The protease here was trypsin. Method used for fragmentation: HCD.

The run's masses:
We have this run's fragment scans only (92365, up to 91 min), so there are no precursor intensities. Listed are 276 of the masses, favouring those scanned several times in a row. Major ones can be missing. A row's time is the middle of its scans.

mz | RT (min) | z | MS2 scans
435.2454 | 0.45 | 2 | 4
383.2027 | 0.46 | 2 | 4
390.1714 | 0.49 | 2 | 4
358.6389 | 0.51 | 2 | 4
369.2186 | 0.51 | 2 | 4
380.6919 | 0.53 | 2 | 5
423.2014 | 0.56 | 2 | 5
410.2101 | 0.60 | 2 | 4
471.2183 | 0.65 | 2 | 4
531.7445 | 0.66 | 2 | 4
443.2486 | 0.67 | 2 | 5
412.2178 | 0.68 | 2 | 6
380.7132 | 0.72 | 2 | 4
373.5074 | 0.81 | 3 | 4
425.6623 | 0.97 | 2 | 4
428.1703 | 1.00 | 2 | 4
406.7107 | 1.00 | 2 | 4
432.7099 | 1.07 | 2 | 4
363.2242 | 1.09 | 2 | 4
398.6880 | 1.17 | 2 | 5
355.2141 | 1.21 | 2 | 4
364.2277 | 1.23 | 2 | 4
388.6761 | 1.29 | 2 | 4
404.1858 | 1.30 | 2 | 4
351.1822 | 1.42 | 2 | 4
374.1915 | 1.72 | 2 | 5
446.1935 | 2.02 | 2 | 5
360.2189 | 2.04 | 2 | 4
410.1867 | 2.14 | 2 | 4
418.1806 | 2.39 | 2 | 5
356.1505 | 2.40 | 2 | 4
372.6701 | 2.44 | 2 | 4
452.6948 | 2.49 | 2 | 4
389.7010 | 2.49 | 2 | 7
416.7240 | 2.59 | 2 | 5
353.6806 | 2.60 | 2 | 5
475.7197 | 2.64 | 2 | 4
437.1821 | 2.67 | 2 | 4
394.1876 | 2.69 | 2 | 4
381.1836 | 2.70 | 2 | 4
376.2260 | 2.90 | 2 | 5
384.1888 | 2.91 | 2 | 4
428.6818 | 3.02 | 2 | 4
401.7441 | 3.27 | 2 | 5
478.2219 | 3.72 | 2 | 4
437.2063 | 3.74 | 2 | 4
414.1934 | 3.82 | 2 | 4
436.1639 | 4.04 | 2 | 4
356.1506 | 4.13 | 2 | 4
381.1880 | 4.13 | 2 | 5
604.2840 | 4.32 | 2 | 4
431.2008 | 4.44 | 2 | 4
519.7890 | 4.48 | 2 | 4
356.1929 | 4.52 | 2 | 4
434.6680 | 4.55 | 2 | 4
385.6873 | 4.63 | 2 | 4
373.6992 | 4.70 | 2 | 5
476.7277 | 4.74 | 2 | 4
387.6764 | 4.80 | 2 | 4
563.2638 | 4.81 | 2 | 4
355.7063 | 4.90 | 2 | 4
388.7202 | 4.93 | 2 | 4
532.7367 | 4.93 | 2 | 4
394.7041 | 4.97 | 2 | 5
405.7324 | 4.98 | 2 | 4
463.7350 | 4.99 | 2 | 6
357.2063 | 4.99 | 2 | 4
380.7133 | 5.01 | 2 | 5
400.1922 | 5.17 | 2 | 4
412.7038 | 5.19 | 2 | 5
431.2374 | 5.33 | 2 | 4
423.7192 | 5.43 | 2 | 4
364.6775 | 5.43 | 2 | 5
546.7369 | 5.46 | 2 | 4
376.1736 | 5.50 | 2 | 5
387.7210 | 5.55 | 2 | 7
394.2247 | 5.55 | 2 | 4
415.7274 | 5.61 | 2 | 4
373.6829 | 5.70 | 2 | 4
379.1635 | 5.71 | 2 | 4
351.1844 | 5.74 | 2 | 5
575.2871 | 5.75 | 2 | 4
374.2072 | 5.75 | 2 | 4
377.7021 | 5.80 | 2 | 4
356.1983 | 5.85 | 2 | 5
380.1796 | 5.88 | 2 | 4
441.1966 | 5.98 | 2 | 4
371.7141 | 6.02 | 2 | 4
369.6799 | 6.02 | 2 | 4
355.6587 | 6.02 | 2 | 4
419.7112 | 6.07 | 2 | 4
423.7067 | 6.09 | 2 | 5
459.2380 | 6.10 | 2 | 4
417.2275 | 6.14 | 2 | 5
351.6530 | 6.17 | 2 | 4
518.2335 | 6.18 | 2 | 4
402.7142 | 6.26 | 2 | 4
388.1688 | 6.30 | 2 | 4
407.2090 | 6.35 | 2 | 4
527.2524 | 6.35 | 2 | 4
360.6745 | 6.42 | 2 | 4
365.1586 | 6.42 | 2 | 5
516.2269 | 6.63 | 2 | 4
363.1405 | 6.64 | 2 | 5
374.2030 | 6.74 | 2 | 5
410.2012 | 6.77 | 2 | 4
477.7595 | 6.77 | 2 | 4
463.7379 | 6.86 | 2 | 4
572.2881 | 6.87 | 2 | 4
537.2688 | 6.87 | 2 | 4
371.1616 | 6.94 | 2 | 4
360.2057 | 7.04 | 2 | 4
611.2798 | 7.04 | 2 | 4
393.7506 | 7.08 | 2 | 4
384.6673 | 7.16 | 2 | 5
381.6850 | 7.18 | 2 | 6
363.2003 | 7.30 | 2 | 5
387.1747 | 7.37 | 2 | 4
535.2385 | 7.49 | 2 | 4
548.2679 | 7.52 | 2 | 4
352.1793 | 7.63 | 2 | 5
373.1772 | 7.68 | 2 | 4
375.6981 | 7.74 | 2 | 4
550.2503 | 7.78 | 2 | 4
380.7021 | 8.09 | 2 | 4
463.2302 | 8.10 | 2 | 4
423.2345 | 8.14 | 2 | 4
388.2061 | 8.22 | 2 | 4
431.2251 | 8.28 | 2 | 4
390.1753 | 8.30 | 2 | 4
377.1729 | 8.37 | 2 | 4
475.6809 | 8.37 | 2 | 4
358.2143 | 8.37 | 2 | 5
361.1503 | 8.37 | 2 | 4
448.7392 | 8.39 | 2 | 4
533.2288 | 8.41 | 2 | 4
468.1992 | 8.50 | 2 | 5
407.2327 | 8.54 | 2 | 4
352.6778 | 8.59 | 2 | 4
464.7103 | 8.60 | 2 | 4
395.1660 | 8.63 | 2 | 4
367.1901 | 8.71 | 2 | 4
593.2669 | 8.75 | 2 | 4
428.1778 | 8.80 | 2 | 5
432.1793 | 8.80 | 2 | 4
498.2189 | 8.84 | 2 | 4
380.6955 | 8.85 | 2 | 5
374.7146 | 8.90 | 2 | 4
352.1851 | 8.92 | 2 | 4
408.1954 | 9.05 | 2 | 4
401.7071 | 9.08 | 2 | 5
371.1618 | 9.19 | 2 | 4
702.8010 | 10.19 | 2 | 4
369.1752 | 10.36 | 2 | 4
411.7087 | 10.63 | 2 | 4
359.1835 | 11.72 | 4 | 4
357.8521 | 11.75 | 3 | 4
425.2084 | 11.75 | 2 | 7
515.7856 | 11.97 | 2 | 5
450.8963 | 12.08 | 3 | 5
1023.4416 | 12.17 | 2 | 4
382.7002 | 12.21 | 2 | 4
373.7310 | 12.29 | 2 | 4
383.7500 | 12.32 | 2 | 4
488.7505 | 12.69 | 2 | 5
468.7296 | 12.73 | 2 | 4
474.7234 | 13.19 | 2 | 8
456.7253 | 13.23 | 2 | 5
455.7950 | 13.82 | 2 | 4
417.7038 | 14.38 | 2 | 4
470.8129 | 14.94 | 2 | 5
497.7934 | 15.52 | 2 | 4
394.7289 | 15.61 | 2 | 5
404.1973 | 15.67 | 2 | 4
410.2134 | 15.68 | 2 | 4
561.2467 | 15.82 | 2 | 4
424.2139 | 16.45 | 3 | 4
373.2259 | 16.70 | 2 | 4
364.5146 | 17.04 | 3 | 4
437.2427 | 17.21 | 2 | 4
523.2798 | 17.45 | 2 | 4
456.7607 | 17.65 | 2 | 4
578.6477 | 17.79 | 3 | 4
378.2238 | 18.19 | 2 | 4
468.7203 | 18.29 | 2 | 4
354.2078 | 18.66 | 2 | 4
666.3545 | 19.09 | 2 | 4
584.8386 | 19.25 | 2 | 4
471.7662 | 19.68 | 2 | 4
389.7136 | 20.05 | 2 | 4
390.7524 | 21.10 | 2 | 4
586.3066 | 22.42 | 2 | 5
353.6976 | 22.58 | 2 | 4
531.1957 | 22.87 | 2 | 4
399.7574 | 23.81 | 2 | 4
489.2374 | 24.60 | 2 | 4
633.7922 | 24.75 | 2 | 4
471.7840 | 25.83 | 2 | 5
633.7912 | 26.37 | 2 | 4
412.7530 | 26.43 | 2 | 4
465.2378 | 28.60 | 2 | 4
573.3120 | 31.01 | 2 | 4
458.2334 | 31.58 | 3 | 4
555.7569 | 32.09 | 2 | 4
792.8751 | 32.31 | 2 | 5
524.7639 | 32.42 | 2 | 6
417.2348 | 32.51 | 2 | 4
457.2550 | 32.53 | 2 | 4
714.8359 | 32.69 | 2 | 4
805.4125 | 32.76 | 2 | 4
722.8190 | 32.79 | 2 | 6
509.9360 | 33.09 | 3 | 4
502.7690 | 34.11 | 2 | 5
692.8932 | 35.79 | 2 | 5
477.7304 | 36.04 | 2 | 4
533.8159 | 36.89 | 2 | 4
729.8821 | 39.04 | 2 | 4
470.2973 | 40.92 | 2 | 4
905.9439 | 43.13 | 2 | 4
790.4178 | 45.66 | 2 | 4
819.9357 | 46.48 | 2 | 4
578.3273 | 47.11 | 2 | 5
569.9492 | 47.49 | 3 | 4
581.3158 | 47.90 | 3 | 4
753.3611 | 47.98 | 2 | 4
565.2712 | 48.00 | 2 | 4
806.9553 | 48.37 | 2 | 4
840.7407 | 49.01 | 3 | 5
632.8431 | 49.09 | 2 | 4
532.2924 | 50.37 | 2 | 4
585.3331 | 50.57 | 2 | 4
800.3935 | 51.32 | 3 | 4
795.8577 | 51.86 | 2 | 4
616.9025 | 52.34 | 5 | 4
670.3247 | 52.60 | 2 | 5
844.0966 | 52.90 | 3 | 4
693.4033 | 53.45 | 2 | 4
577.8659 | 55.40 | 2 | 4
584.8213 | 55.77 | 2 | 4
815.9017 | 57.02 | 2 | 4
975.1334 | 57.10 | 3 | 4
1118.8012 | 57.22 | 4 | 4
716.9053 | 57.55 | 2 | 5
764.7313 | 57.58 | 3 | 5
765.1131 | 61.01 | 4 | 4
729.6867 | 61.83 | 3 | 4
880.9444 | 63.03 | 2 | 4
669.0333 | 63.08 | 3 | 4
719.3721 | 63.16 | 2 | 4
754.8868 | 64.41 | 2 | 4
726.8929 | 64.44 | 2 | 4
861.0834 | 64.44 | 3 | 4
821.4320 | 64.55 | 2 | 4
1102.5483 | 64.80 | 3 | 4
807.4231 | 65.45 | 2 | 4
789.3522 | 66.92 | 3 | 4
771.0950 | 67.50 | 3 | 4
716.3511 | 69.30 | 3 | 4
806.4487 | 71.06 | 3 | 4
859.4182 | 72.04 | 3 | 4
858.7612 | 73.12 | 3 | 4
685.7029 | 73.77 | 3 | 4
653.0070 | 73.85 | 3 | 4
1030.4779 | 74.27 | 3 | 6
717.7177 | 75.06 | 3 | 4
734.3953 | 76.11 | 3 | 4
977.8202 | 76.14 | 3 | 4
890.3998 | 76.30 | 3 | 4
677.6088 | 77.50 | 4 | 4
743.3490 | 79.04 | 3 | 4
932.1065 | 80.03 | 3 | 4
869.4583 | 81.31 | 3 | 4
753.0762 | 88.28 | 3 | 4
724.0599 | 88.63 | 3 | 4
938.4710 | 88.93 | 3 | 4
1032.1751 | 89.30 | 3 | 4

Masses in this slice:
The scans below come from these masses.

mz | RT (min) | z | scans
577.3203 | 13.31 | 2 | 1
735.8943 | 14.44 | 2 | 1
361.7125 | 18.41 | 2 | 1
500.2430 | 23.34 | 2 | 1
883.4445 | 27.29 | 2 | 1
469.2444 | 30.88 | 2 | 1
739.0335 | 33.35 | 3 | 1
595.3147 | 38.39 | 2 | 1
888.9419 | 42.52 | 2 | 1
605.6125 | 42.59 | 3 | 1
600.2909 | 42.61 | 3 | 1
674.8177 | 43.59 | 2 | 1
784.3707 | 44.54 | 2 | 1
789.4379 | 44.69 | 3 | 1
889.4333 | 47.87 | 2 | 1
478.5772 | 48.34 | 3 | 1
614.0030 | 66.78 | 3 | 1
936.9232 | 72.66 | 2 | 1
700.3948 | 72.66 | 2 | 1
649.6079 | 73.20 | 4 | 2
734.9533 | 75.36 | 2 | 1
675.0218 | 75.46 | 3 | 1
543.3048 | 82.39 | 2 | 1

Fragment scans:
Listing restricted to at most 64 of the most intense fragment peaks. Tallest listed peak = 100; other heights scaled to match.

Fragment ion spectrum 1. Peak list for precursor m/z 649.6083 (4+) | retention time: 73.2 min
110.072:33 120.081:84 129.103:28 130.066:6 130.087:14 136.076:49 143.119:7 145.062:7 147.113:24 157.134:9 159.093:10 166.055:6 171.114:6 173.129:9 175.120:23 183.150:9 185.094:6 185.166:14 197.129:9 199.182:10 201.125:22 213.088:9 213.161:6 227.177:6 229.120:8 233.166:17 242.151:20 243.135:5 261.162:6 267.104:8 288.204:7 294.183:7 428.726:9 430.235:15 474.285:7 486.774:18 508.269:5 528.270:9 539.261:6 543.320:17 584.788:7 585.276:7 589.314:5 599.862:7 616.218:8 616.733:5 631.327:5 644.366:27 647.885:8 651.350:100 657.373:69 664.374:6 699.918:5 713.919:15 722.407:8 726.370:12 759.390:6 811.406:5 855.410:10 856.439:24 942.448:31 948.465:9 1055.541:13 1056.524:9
Marked peaks: 651.350 = b17(3+); 657.373 = b11(2+); 110.072 = imm. H; 129.103 = y1-H2O; 644.366 = y6; 856.439 = y8; 147.113 = y1; 201.125 = int SL; 486.774 = b8(2+); 543.320 = b9(2+); 713.919 = b12(2+); 430.235 = b7(2+); 130.087 = y1-NH3; 199.182 = int LL-CO; 428.726 = y8(2+); 1056.524 = y10; 213.088 = int PD; 173.129 = int SL-CO; 229.120 = int LD; 722.407 = b6; 599.862 = b10(2+); 185.094 = int PD-CO; 759.390 = y7; 227.177 = int LL; 130.066 = y2-NH3(2+); 243.135 = int LE; 508.269 = b4
Possible identities:
* RVHDTIHLLLDLLEAPDPASLEK [99%]

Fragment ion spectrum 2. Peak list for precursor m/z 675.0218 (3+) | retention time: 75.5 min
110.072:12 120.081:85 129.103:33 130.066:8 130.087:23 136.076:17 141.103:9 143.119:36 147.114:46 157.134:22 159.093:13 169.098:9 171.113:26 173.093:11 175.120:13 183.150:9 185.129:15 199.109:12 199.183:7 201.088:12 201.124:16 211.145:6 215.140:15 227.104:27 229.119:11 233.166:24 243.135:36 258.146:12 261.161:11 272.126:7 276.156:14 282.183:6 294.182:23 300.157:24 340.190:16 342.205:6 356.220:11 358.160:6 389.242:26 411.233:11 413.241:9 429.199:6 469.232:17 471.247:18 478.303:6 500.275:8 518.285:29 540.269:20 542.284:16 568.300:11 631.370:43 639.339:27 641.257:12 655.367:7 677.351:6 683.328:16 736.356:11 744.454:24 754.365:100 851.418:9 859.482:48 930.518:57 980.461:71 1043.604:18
Marked peaks: 754.365 = b7; 980.461 = b9; 930.518 = y8; 859.482 = y7; 147.114 = y1; 631.370 = y5; 243.135 = int LE; 129.103 = y1-H2O; 518.285 = y4; 639.339 = b6; 227.104 = int PE; 389.242 = y3; 300.157 = int IAD; 744.454 = y6; 130.087 = y1-NH3; 157.134 = int IA-CO; 540.269 = b5; 471.247 = int LEEV; 1043.604 = y9; 469.232 = int PLEE; 340.190 = int PLE; 201.124 = int EV-CO; 683.328 = int PLEEVD; 215.140 = int LE-CO; 185.129 = int IA; 276.156 = y2; 258.146 = y2-H2O; 199.109 = int PE-CO; 736.356 = b7-H2O; 356.220 = int IIE; 568.300 = int PLEEV; 229.119 = int EV; 183.150 = int PL-CO; 851.418 = b8; 169.098 = b2; 141.103 = a2; 413.241 = int IADI; 500.275 = y4-H2O; 211.145 = int PL; 282.183 = b3; 429.199 = int EIAD; 358.160 = int EEV; 342.205 = int DII
Possible identities:
* APLEEVDPEIADIIELEK [99%]

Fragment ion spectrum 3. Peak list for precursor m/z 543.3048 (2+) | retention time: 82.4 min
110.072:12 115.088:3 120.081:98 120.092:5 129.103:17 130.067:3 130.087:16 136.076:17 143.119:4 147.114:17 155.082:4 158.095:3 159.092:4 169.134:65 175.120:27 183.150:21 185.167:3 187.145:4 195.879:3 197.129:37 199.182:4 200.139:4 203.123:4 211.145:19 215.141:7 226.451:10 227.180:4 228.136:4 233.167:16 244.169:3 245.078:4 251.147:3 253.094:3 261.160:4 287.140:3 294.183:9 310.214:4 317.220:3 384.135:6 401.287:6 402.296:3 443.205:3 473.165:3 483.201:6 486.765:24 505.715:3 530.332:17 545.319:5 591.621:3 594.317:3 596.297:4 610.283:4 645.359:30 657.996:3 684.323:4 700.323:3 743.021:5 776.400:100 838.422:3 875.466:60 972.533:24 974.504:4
Marked peaks: 776.400 = y6; 169.134 = int PV-CO; 875.466 = y7; 197.129 = int PV; 645.359 = y5; 175.120 = y1; 486.765 = y8(2+); 183.150 = a2; 211.145 = b2; 530.332 = y4; 401.287 = y3; 245.078 = int DE; 310.214 = b3; 158.095 = y1-NH3
Possible identities:
* LPVMDELIR [99%]

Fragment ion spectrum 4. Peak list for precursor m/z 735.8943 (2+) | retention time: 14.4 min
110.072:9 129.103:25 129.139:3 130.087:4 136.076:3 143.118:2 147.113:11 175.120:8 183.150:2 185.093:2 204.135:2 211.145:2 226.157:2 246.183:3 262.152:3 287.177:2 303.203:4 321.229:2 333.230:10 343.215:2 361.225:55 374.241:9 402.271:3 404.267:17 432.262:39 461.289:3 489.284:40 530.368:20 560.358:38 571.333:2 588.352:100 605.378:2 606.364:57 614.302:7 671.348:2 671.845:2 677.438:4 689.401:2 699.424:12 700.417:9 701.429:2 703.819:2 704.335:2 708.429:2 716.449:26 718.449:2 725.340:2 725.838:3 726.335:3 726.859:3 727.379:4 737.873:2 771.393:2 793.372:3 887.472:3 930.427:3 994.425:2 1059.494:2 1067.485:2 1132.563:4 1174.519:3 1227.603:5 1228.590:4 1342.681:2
Marked peaks: 129.103 = y1-H2O; 147.113 = y1; 110.072 = imm. H; 614.302 = y11(2+); 1227.603 = y11; 130.087 = y1-NH3; 793.372 = y7; 930.427 = y8; 136.076 = imm. Y; 321.229 = b3-H2O
Possible identities:
* KIPSIHGHTMGYK as its M+2 isotope [55%]

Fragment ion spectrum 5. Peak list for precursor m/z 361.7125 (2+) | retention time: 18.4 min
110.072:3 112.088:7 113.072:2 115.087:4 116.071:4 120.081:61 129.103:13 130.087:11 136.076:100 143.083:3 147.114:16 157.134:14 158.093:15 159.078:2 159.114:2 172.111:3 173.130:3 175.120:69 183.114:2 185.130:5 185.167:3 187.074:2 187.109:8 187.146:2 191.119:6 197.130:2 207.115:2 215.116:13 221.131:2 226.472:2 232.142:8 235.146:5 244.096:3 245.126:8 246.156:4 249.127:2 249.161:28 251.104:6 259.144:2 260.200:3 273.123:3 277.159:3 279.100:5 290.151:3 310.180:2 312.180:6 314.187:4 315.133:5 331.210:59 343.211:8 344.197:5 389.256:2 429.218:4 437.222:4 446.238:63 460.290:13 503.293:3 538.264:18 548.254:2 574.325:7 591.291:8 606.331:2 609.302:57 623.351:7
Marked peaks: 136.076 = imm. Y; 147.114 = y1; 129.103 = y1-H2O; 460.290 = y5; 130.087 = y1-NH3; 245.126 = b2-H2O; 187.109 = y2-NH3; 623.351 = y6; 312.180 = y6(2+); 235.146 = a2; 389.256 = y4; 606.331 = y6-NH3
Possible identities:
* VYAKGGK [65%]

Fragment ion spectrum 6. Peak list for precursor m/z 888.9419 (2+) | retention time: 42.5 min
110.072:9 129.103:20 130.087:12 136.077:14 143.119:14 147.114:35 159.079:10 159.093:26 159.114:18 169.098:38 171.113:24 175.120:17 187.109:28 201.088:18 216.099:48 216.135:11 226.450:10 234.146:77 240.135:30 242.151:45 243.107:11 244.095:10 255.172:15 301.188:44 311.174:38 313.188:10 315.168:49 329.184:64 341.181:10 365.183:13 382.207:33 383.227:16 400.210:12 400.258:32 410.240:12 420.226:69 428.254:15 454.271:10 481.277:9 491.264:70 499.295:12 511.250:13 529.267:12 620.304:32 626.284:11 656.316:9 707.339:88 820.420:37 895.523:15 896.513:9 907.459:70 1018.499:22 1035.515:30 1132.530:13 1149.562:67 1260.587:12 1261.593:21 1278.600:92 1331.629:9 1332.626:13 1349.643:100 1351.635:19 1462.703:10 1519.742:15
Marked peaks: 1349.643 = y12; 1278.600 = y11; 707.339 = y6; 234.146 = y2; 491.264 = y4; 907.459 = y8; 420.226 = y3; 1149.562 = y10; 329.184 = int QSL; 315.168 = b4; 216.099 = int QS; 242.151 = int AGL; 169.098 = b2-H2O; 311.174 = int QSL-H2O; 820.420 = y7; 147.114 = y1; 400.258 = a5; 620.304 = y5; 1035.515 = y9; 240.135 = b3-H2O; 187.109 = b2; 159.093 = imm. W; 171.113 = int GL; 1018.499 = y9-NH3; 1261.593 = y11-NH3; 129.103 = y1-H2O; 201.088 = int AE; 159.114 = a2; 428.254 = b5; 1519.742 = y14; 143.119 = int GL-CO; 1332.626 = y12-NH3; 1132.530 = y10-NH3; 130.087 = y1-NH3; 1260.587 = y11-H2O; 499.295 = b6; 410.240 = b5-H2O; 216.135 = y2-H2O; 313.188 = int AGLA; 159.079 = int SA; 244.095 = int EN; 481.277 = b6-H2O; 1331.629 = y12-H2O
Possible identities:
* VSAGLAENQSLSEAWSK [99%]

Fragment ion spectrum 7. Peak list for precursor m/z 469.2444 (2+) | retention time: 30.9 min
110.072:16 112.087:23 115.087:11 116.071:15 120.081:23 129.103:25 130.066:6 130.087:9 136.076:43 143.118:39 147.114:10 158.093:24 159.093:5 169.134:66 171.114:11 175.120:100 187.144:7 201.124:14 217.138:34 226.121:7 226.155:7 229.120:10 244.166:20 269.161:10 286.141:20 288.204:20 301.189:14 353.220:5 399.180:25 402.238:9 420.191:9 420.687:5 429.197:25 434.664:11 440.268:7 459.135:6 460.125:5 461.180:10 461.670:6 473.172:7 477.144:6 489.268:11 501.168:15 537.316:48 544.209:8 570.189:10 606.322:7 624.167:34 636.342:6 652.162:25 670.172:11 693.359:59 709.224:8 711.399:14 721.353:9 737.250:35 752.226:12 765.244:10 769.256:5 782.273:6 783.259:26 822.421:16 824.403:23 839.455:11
Marked peaks: 693.359 = y7; 217.138 = a2; 129.103 = y1-H2O; 120.081 = imm. F; 824.403 = y8; 244.166 = y2; 301.189 = y3; 489.268 = y5; 147.114 = y1; 402.238 = y4; 130.087 = y1-NH3; 226.155 = y2-H2O; 636.342 = y6
Possible identities:
* LMGFSTGPK [99%]

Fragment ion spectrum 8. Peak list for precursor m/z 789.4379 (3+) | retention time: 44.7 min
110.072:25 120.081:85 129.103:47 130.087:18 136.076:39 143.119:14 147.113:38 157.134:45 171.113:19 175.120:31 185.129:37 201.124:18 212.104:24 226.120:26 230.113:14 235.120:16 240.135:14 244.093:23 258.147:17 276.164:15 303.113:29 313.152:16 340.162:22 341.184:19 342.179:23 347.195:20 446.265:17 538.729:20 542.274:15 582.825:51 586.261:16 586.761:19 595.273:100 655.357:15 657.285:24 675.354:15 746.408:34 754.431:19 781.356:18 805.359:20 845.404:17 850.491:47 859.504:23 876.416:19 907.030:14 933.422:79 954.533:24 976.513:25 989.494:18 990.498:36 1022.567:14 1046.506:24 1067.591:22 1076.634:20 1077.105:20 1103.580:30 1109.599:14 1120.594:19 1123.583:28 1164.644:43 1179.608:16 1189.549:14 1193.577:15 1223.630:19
Marked peaks: 850.491 = y15(2+); 175.120 = y1; 110.072 = imm. H; 954.533 = y8; 1067.591 = y19-H2O(2+); 754.431 = y6; 276.164 = y2; 655.357 = y5; 542.274 = y4; 907.030 = y16(2+)
Possible identities:
* VDPNQIPRPIPNASIVLHETR [90%]
Probable co-eluting peptide: AIATSAPQSSQEFLGADDEVAEK/3 at m/z 788.71, with 147.113 = y1; 185.129 = b2; 347.195 = y3; 446.265 = y4; 805.359 = y7; 933.422 = y9; 1046.506 = y10; 1193.577 = y11

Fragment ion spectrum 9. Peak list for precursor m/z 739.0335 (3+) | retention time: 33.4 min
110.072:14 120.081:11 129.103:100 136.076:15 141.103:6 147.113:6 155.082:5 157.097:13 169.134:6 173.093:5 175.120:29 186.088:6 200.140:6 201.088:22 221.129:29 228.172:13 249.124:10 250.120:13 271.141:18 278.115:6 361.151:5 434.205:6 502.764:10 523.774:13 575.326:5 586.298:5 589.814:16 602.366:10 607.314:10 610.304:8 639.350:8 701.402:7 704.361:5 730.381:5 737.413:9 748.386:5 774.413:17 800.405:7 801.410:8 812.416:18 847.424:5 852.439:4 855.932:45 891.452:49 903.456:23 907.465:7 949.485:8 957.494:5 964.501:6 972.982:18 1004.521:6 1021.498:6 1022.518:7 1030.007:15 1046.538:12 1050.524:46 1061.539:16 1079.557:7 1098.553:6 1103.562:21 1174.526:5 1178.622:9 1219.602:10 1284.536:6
Marked peaks: 129.103 = a2; 891.452 = y18(2+); 855.932 = y17(2+); 175.120 = y1; 812.416 = y16(2+); 271.141 = b3; 972.982 = y19(2+); 136.076 = imm. Y; 1030.007 = y20(2+); 110.072 = imm. H; 250.120 = int NY-CO; 157.097 = b2; 278.115 = int NY; 1021.498 = y20-NH3(2+); 434.205 = b4; 748.386 = y14(2+); 704.361 = y13-NH3(2+); 847.424 = y17-NH3(2+)
Possible identities:
* GVNYASGAAGIRDESGIHLGDR [90%]
Probable co-eluting peptide: AEVKFEGDTLVNR/2 at m/z 739.39, with 201.088 = b2; 602.366 = y5; 774.413 = y7; 903.456 = y8; 1050.524 = y9; 1178.622 = y10

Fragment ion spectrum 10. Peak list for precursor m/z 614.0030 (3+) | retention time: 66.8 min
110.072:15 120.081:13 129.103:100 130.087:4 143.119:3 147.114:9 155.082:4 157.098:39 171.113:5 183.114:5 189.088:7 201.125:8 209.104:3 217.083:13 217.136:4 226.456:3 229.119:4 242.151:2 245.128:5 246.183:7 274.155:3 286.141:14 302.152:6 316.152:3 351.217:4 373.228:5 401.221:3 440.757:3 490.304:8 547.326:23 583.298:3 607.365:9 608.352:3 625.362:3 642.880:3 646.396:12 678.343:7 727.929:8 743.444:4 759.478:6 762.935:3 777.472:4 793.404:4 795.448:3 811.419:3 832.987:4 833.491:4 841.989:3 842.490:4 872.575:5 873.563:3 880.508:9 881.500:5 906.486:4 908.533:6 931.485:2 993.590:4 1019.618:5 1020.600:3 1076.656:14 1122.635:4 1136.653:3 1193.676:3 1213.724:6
Marked peaks: 110.072 = imm. H; 120.081 = imm. F; 217.083 = b2; 880.508 = y8; 189.088 = a2; 743.444 = y7; 1122.635 = y10; 993.590 = y9; 316.152 = b3; 762.935 = y14(2+); 440.757 = y8(2+)
Possible identities:
* SEVAAFLEIHDIAGLVR [90%]
Probable co-eluting peptide: GVEVGLAHGFLLVGPFVK/3 at m/z 613.69, with 147.114 = y1; 157.098 = b2; 246.183 = y2; 286.141 = b3; 490.304 = y4; 547.326 = y5; 646.396 = y6; 759.478 = y7; 1076.656 = y10; 1193.676 = b12; 1213.724 = y11

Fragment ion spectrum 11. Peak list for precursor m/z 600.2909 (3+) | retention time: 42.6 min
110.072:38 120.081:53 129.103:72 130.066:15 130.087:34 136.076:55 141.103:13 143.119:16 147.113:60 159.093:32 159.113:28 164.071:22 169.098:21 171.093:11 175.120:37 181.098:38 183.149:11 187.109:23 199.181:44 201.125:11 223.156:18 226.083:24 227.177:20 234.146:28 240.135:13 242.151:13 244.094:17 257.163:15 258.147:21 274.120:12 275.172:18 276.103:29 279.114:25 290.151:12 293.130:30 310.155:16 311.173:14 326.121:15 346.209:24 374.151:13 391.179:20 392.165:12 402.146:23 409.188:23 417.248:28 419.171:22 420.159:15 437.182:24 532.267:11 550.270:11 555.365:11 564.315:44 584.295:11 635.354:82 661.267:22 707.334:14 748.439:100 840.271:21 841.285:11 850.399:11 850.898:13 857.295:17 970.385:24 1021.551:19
Marked peaks: 129.103 = y1-H2O; 147.113 = y1; 130.087 = y1-NH3; 159.093 = imm. W; 159.113 = a2; 234.146 = y2; 187.109 = b2; 169.098 = b2-H2O; 258.147 = b3; 707.334 = y6; 240.135 = b3-H2O; 850.898 = y16(2+)+i; 850.399 = y16(2+)
Possible identities:
* VSAGLAENQSLSEAWSK + a sodium ion in place of a proton (+21.982 Da) (site open) [40%]

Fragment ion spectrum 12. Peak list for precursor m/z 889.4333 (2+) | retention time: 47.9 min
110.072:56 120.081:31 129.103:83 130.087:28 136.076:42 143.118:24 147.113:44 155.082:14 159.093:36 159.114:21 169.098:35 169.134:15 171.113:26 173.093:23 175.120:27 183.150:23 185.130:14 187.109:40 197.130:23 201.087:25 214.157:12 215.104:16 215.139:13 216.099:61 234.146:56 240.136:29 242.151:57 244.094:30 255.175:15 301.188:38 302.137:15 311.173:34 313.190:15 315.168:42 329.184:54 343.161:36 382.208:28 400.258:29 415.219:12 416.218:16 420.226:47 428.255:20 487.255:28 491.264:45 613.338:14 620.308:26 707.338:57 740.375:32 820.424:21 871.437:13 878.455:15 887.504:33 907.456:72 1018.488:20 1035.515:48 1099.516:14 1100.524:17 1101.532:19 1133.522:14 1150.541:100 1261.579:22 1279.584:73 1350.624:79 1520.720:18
Compared with scan 6, this peptide measures about 0.98 Da heavier. Shared peaks include that scan's y2, y3, y4, y5, y6, y7, y8 and y9. Shifted by that mass: scan 6's y10 to 1150.541, y11 to 1279.584, y12 to 1350.624, y14 to 1520.720.
Marked peaks: 1150.541 = y10; 129.103 = y1-H2O; 1350.624 = y12; 1279.584 = y11; 907.456 = y8; 216.099 = int QS; 707.338 = y6; 242.151 = int AGL; 234.146 = y2; 329.184 = int QSL; 1035.515 = y9; 420.226 = y3; 491.264 = y4; 147.113 = y1; 315.168 = b4; 187.109 = b2; 159.093 = imm. W; 169.098 = b2-H2O; 311.173 = int QSL-H2O; 244.094 = int N(deam)Q; 400.258 = a5; 240.136 = b3-H2O; 130.087 = y1-NH3; 171.113 = int GL; 620.308 = y5; 201.087 = int AE; 143.118 = int GL-CO; 173.093 = int AE-CO; 1261.579 = y11-H2O; 820.424 = y7; 159.114 = a2; 1018.488 = y9-NH3; 428.255 = b5; 1520.720 = y14; 416.218 = int QSLS; 313.190 = int AGLA; 1133.522 = y10-NH3; 185.130 = int LA
Possible identities:
* VSAGLAEN(deam)QSLSEAWSK [99%]

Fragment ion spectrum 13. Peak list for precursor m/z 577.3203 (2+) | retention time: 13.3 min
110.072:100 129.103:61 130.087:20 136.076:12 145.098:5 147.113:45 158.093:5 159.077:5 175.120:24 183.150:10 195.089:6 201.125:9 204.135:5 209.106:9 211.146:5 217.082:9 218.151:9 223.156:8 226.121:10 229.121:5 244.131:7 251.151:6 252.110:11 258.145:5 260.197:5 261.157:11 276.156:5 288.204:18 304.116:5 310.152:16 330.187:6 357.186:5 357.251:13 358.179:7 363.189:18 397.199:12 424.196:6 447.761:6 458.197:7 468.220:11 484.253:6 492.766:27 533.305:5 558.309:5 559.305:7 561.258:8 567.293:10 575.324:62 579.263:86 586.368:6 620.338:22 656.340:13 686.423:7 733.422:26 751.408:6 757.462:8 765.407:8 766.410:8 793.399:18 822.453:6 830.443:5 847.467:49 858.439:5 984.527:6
Marked peaks: 110.072 = imm. H; 129.103 = y1-H2O; 147.113 = y1; 130.087 = y1-NH3; 310.152 = int ATH; 261.157 = y2; 468.220 = b5; 567.293 = b6; 757.462 = y8; 244.131 = y2-NH3; 686.423 = y7; 751.408 = b8; 447.761 = y9(2+); 822.453 = b9; 159.077 = b2
Possible identities:
* SATHAVLAAANK [99%]

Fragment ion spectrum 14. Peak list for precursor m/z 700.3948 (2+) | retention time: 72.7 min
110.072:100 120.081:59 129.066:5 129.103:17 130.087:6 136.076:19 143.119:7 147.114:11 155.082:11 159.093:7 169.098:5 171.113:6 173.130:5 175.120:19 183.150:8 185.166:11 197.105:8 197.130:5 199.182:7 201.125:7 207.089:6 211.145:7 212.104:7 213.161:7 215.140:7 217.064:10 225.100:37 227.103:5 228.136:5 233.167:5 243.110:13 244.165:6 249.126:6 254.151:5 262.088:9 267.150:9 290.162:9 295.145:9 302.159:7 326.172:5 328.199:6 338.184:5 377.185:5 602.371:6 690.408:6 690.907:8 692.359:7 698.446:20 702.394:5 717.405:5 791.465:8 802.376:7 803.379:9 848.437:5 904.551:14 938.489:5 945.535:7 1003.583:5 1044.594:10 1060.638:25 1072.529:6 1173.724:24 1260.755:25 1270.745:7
Marked peaks: 225.100 = b3-H2O; 698.446 = y7-NH3; 129.103 = y1-H2O; 243.110 = b3; 147.114 = y1; 1044.594 = y10; 945.535 = y9; 130.087 = y1-NH3; 129.066 = b2; 338.184 = b4-H2O
Possible identities:
* AGNIVDDLLTGALK [90%]

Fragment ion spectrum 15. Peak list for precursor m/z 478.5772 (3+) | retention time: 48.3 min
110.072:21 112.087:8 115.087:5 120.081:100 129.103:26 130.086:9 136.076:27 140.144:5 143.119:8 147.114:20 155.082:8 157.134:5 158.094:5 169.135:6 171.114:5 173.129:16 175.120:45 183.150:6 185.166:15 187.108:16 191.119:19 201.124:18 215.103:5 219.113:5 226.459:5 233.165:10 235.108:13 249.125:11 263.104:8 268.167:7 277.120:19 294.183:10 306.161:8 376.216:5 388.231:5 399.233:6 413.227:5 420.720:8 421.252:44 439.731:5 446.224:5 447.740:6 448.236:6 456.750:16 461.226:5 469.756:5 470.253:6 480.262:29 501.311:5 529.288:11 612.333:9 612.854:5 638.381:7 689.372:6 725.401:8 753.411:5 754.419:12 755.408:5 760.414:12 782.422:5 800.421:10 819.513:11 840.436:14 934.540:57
Marked peaks: 120.081 = imm. F; 175.120 = y1; 110.072 = imm. H; 191.119 = a2; 840.436 = y8; 112.087 = imm. R-NH3; 420.720 = y8(2+); 638.381 = y6; 501.311 = y5; 158.094 = y1-NH3; 753.411 = y7; 219.113 = b2; 388.231 = y4
Possible identities:
* AFDFISDHLAAAR [99%]

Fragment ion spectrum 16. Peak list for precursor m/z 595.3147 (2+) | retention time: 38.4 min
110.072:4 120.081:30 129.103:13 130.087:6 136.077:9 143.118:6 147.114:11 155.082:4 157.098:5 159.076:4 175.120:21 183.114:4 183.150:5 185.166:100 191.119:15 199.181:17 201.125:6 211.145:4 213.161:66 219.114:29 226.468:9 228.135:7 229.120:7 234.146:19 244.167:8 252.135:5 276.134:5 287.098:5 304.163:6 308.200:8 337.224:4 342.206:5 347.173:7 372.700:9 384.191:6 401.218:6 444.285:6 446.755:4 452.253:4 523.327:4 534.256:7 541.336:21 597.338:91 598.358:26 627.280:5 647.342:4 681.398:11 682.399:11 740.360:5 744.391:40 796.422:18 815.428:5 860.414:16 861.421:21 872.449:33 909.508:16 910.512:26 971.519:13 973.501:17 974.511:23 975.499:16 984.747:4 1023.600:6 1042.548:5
Marked peaks: 744.391 = y6; 872.449 = y8; 120.081 = imm. F; 219.114 = b2; 175.120 = y1; 191.119 = a2; 971.519 = y9; 372.700 = y6(2+); 534.256 = y4; 228.135 = int AVG; 304.163 = y2; 1042.548 = y10; 815.428 = y7; 647.342 = y5
Possible identities:
* FAVGAPLTEER [99%]

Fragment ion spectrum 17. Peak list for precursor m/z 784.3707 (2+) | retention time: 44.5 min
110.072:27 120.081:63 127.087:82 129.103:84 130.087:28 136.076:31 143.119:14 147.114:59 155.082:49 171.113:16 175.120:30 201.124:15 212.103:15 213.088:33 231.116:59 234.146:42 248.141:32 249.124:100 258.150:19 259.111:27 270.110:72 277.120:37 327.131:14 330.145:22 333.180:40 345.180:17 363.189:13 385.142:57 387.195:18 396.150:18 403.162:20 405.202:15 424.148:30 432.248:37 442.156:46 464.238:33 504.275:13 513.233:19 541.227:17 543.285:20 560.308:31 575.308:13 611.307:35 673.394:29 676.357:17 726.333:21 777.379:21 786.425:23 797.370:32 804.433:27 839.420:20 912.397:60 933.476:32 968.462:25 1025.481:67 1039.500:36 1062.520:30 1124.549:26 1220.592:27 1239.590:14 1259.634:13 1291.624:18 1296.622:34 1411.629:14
Marked peaks: 249.124 = a2; 129.103 = y1-H2O; 120.081 = imm. F; 147.114 = y1; 333.180 = y3; 277.120 = b2; 432.248 = y4; 933.476 = y8; 560.308 = y5; 1062.520 = y9; 673.394 = y6; 130.087 = y1-NH3; 1220.592 = y11; 804.433 = y7; 259.111 = b2-H2O; 786.425 = y7-H2O; 330.145 = b3-H2O; 543.285 = y5-NH3; 258.150 = y2-H2O; 1291.624 = y12
Possible identities:
* EFAGTEEMIQVGEK [99%]

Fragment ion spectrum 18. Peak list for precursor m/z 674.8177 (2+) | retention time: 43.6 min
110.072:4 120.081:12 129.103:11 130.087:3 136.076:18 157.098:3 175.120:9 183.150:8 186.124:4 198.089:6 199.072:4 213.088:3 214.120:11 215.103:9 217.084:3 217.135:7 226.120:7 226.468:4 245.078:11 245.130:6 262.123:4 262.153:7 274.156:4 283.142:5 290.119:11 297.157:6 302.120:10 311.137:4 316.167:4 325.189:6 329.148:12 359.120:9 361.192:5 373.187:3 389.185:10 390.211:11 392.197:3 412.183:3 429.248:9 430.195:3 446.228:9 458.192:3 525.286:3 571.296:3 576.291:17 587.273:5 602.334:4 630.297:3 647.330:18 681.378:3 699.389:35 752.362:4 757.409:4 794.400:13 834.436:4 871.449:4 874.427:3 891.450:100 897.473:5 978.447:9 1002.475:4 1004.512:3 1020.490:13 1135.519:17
Marked peaks: 891.450 = y7; 647.330 = y5; 576.291 = y4; 1135.519 = y9; 1020.490 = y8; 794.400 = y6; 120.081 = imm. F; 329.148 = b4; 129.103 = int GV-CO; 245.078 = int DE; 214.120 = b3; 390.211 = y3; 389.185 = y6-NH3(2+); 446.228 = y7(2+); 175.120 = y1; 215.103 = int VD; 262.153 = y2; 245.130 = y2-NH3; 1002.475 = y8-H2O; 316.167 = int PFA; 311.137 = b4-H2O; 186.124 = a3; 874.427 = y7-NH3; 373.187 = y3-NH3; 430.195 = a5; 630.297 = y5-NH3; 458.192 = b5; 157.098 = int GV; 217.084 = int DE-CO
Possible identities:
* GGVDEPFAWQSR [99%]

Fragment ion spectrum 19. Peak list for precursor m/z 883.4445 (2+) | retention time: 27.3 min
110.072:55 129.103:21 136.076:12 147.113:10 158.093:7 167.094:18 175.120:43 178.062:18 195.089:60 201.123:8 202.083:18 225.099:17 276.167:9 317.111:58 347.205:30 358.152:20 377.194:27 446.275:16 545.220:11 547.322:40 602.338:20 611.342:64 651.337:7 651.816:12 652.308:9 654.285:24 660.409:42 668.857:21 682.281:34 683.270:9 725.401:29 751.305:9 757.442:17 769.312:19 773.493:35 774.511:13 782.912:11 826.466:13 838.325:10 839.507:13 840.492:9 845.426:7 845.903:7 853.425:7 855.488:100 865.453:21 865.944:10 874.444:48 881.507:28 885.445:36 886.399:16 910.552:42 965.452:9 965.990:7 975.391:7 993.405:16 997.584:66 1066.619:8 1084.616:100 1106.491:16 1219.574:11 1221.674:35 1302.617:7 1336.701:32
Marked peaks: 1084.616 = y10; 997.584 = y9; 611.342 = y11(2+); 317.111 = b3; 110.072 = imm. H; 874.444 = p-H2O(2+); 175.120 = y1; 910.552 = y8; 660.409 = y6; 547.322 = y5; 773.493 = y7; 1221.674 = y11; 682.281 = b6; 1336.701 = y12; 347.205 = y3; 725.401 = y13(2+); 654.285 = a6; 668.857 = y12(2+); 602.338 = y11-H2O(2+); 769.312 = b7; 202.083 = b2; 225.099 = int HS; 993.405 = b9; 446.275 = y4; 1106.491 = b10; 651.816 = b12-H2O(2+); 1219.574 = b11; 782.912 = y14(2+); 545.220 = b5; 276.167 = y2; 751.305 = b7-H2O; 652.308 = b12-NH3(2+); 201.123 = int TV; 158.093 = y1-NH3; 975.391 = b9-H2O; 1302.617 = b12-H2O
Possible identities:
* SNDLDHSSHLLTVATR [99%]

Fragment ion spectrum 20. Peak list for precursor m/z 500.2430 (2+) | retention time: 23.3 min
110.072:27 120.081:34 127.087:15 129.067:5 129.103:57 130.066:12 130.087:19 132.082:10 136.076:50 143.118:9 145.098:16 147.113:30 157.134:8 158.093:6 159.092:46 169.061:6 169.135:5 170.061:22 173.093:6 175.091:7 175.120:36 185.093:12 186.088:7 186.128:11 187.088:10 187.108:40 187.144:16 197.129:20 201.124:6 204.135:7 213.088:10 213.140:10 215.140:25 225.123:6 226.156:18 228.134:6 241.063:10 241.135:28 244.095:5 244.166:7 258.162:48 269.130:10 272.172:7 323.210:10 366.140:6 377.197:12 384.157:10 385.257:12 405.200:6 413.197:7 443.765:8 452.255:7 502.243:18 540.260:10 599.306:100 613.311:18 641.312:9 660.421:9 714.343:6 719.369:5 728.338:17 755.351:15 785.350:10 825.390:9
Marked peaks: 599.306 = y5; 258.162 = a2; 159.092 = imm. W; 502.243 = y4; 323.210 = int PPK; 714.343 = y6; 405.200 = y3
Possible identities:
* WVDPPKEE [70%]

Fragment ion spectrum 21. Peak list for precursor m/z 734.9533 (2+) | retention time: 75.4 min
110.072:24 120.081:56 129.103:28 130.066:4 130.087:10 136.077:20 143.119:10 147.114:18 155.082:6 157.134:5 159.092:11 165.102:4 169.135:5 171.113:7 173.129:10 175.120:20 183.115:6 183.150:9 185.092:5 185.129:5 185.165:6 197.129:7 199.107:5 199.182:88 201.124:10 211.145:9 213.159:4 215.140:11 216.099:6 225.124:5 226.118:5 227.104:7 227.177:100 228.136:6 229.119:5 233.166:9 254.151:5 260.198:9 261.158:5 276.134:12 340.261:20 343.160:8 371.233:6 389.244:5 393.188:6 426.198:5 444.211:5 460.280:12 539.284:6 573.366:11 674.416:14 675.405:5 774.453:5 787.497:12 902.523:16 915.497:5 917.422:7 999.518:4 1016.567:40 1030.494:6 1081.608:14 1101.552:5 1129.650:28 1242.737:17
Marked peaks: 227.177 = b2; 199.182 = a2; 1016.567 = y9; 129.103 = y1-H2O; 1129.650 = y10; 340.261 = b3; 147.114 = y1; 1242.737 = y11; 902.523 = y8; 674.416 = y6; 787.497 = y7; 460.280 = y4; 215.140 = int LT; 573.366 = y5; 130.087 = y1-NH3; 201.124 = int DL-CO; 260.198 = y2; 197.129 = int LT-H2O; 228.136 = int LN; 371.233 = y3-H2O; 389.244 = y3; 157.134 = int LA-CO; 444.211 = int NDLT; 229.119 = int DL; 185.129 = int LA
Possible identities:
* LLLLNDLTLAELK [99%]

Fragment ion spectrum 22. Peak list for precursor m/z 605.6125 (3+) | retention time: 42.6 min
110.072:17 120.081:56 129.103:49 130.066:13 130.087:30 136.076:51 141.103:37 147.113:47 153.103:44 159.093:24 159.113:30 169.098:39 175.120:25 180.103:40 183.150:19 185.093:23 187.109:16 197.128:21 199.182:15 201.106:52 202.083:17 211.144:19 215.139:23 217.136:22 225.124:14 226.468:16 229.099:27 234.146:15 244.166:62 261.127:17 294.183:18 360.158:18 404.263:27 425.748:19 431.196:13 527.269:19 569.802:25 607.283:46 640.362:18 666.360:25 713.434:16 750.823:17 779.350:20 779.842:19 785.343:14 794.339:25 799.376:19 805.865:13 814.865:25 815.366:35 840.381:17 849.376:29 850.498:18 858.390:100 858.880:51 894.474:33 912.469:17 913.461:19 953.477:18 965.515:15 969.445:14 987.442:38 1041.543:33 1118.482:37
Marked peaks: 858.390 = y16(2+); 129.103 = y1-H2O; 147.113 = y1; 169.098 = b2-H2O; 815.366 = y15(2+)+i; 130.087 = y1-NH3; 159.113 = a2; 849.376 = y16-H2O(2+); 814.865 = y15(2+); 159.093 = imm. W; 779.350 = y14(2+); 187.109 = b2; 234.146 = y2; 805.865 = y15-H2O(2+)
Possible identities:
* VSAGLAENQSLSEAWSK and a calcium ion in place of two protons (+37.947 Da), position not fixed by the fragments [40%]

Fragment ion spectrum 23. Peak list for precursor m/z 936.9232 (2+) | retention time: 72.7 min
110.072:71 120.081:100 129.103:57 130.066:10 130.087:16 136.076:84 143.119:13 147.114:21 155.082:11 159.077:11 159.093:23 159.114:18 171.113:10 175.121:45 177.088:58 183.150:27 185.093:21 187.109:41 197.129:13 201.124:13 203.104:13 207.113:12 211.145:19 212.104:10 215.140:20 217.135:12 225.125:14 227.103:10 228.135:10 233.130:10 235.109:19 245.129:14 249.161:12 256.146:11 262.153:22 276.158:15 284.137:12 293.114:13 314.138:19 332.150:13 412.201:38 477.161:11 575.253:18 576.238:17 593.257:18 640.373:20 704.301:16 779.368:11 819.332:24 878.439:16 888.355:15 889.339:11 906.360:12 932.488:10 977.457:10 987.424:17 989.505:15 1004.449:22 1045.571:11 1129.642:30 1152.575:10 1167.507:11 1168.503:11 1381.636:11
Marked peaks: 120.081 = imm. F; 136.076 = imm. Y; 177.088 = y2; 412.201 = int PWQ; 819.332 = int PWQYED; 159.093 = imm. W; 1004.449 = b8; 185.093 = b2-H2O; 314.138 = b3-H2O; 575.253 = b5-H2O; 593.257 = b5; 987.424 = b8-NH3; 576.238 = b5-NH3; 276.158 = y3; 332.150 = b3; 203.104 = b2; 159.077 = y2-H2O; 1168.503 = b9+i; 1167.507 = b9
Possible identities:
* TTEFNPWQYEDSVVSA [90%]

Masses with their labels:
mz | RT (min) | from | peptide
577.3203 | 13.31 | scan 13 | SATHAVLAAANK
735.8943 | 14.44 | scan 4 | KIPSIHGHTMGYK as its M+2 isotope (uncertain)
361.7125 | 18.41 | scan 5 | VYAKGGK (uncertain)
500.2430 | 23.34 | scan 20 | WVDPPKEE (uncertain)
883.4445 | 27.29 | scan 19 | SNDLDHSSHLLTVATR
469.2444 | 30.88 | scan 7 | LMGFSTGPK
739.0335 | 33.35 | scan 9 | GVNYASGAAGIRDESGIHLGDR
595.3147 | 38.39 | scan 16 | FAVGAPLTEER
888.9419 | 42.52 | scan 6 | VSAGLAENQSLSEAWSK
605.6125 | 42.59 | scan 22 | VSAGLAENQSLSEAWSK and a calcium ion in place of two protons (+37.947 Da), position not fixed by the fragments (only a guess)
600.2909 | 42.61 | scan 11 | VSAGLAENQSLSEAWSK with a sodium ion in place of a proton (+21.982 Da) (unlocalised) (only a guess)
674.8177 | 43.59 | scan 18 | GGVDEPFAWQSR
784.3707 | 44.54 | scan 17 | EFAGTEEMIQVGEK
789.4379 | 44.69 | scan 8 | VDPNQIPRPIPNASIVLHETR
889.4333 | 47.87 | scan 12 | VSAGLAEN(deam)QSLSEAWSK
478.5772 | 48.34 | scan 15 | AFDFISDHLAAAR
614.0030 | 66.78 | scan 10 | SEVAAFLEIHDIAGLVR
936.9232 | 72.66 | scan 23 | TTEFNPWQYEDSVVSA
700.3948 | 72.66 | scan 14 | AGNIVDDLLTGALK
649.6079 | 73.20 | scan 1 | RVHDTIHLLLDLLEAPDPASLEK
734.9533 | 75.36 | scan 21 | LLLLNDLTLAELK
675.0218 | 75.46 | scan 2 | APLEEVDPEIADIIELEK
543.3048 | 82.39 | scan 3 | LPVMDELIR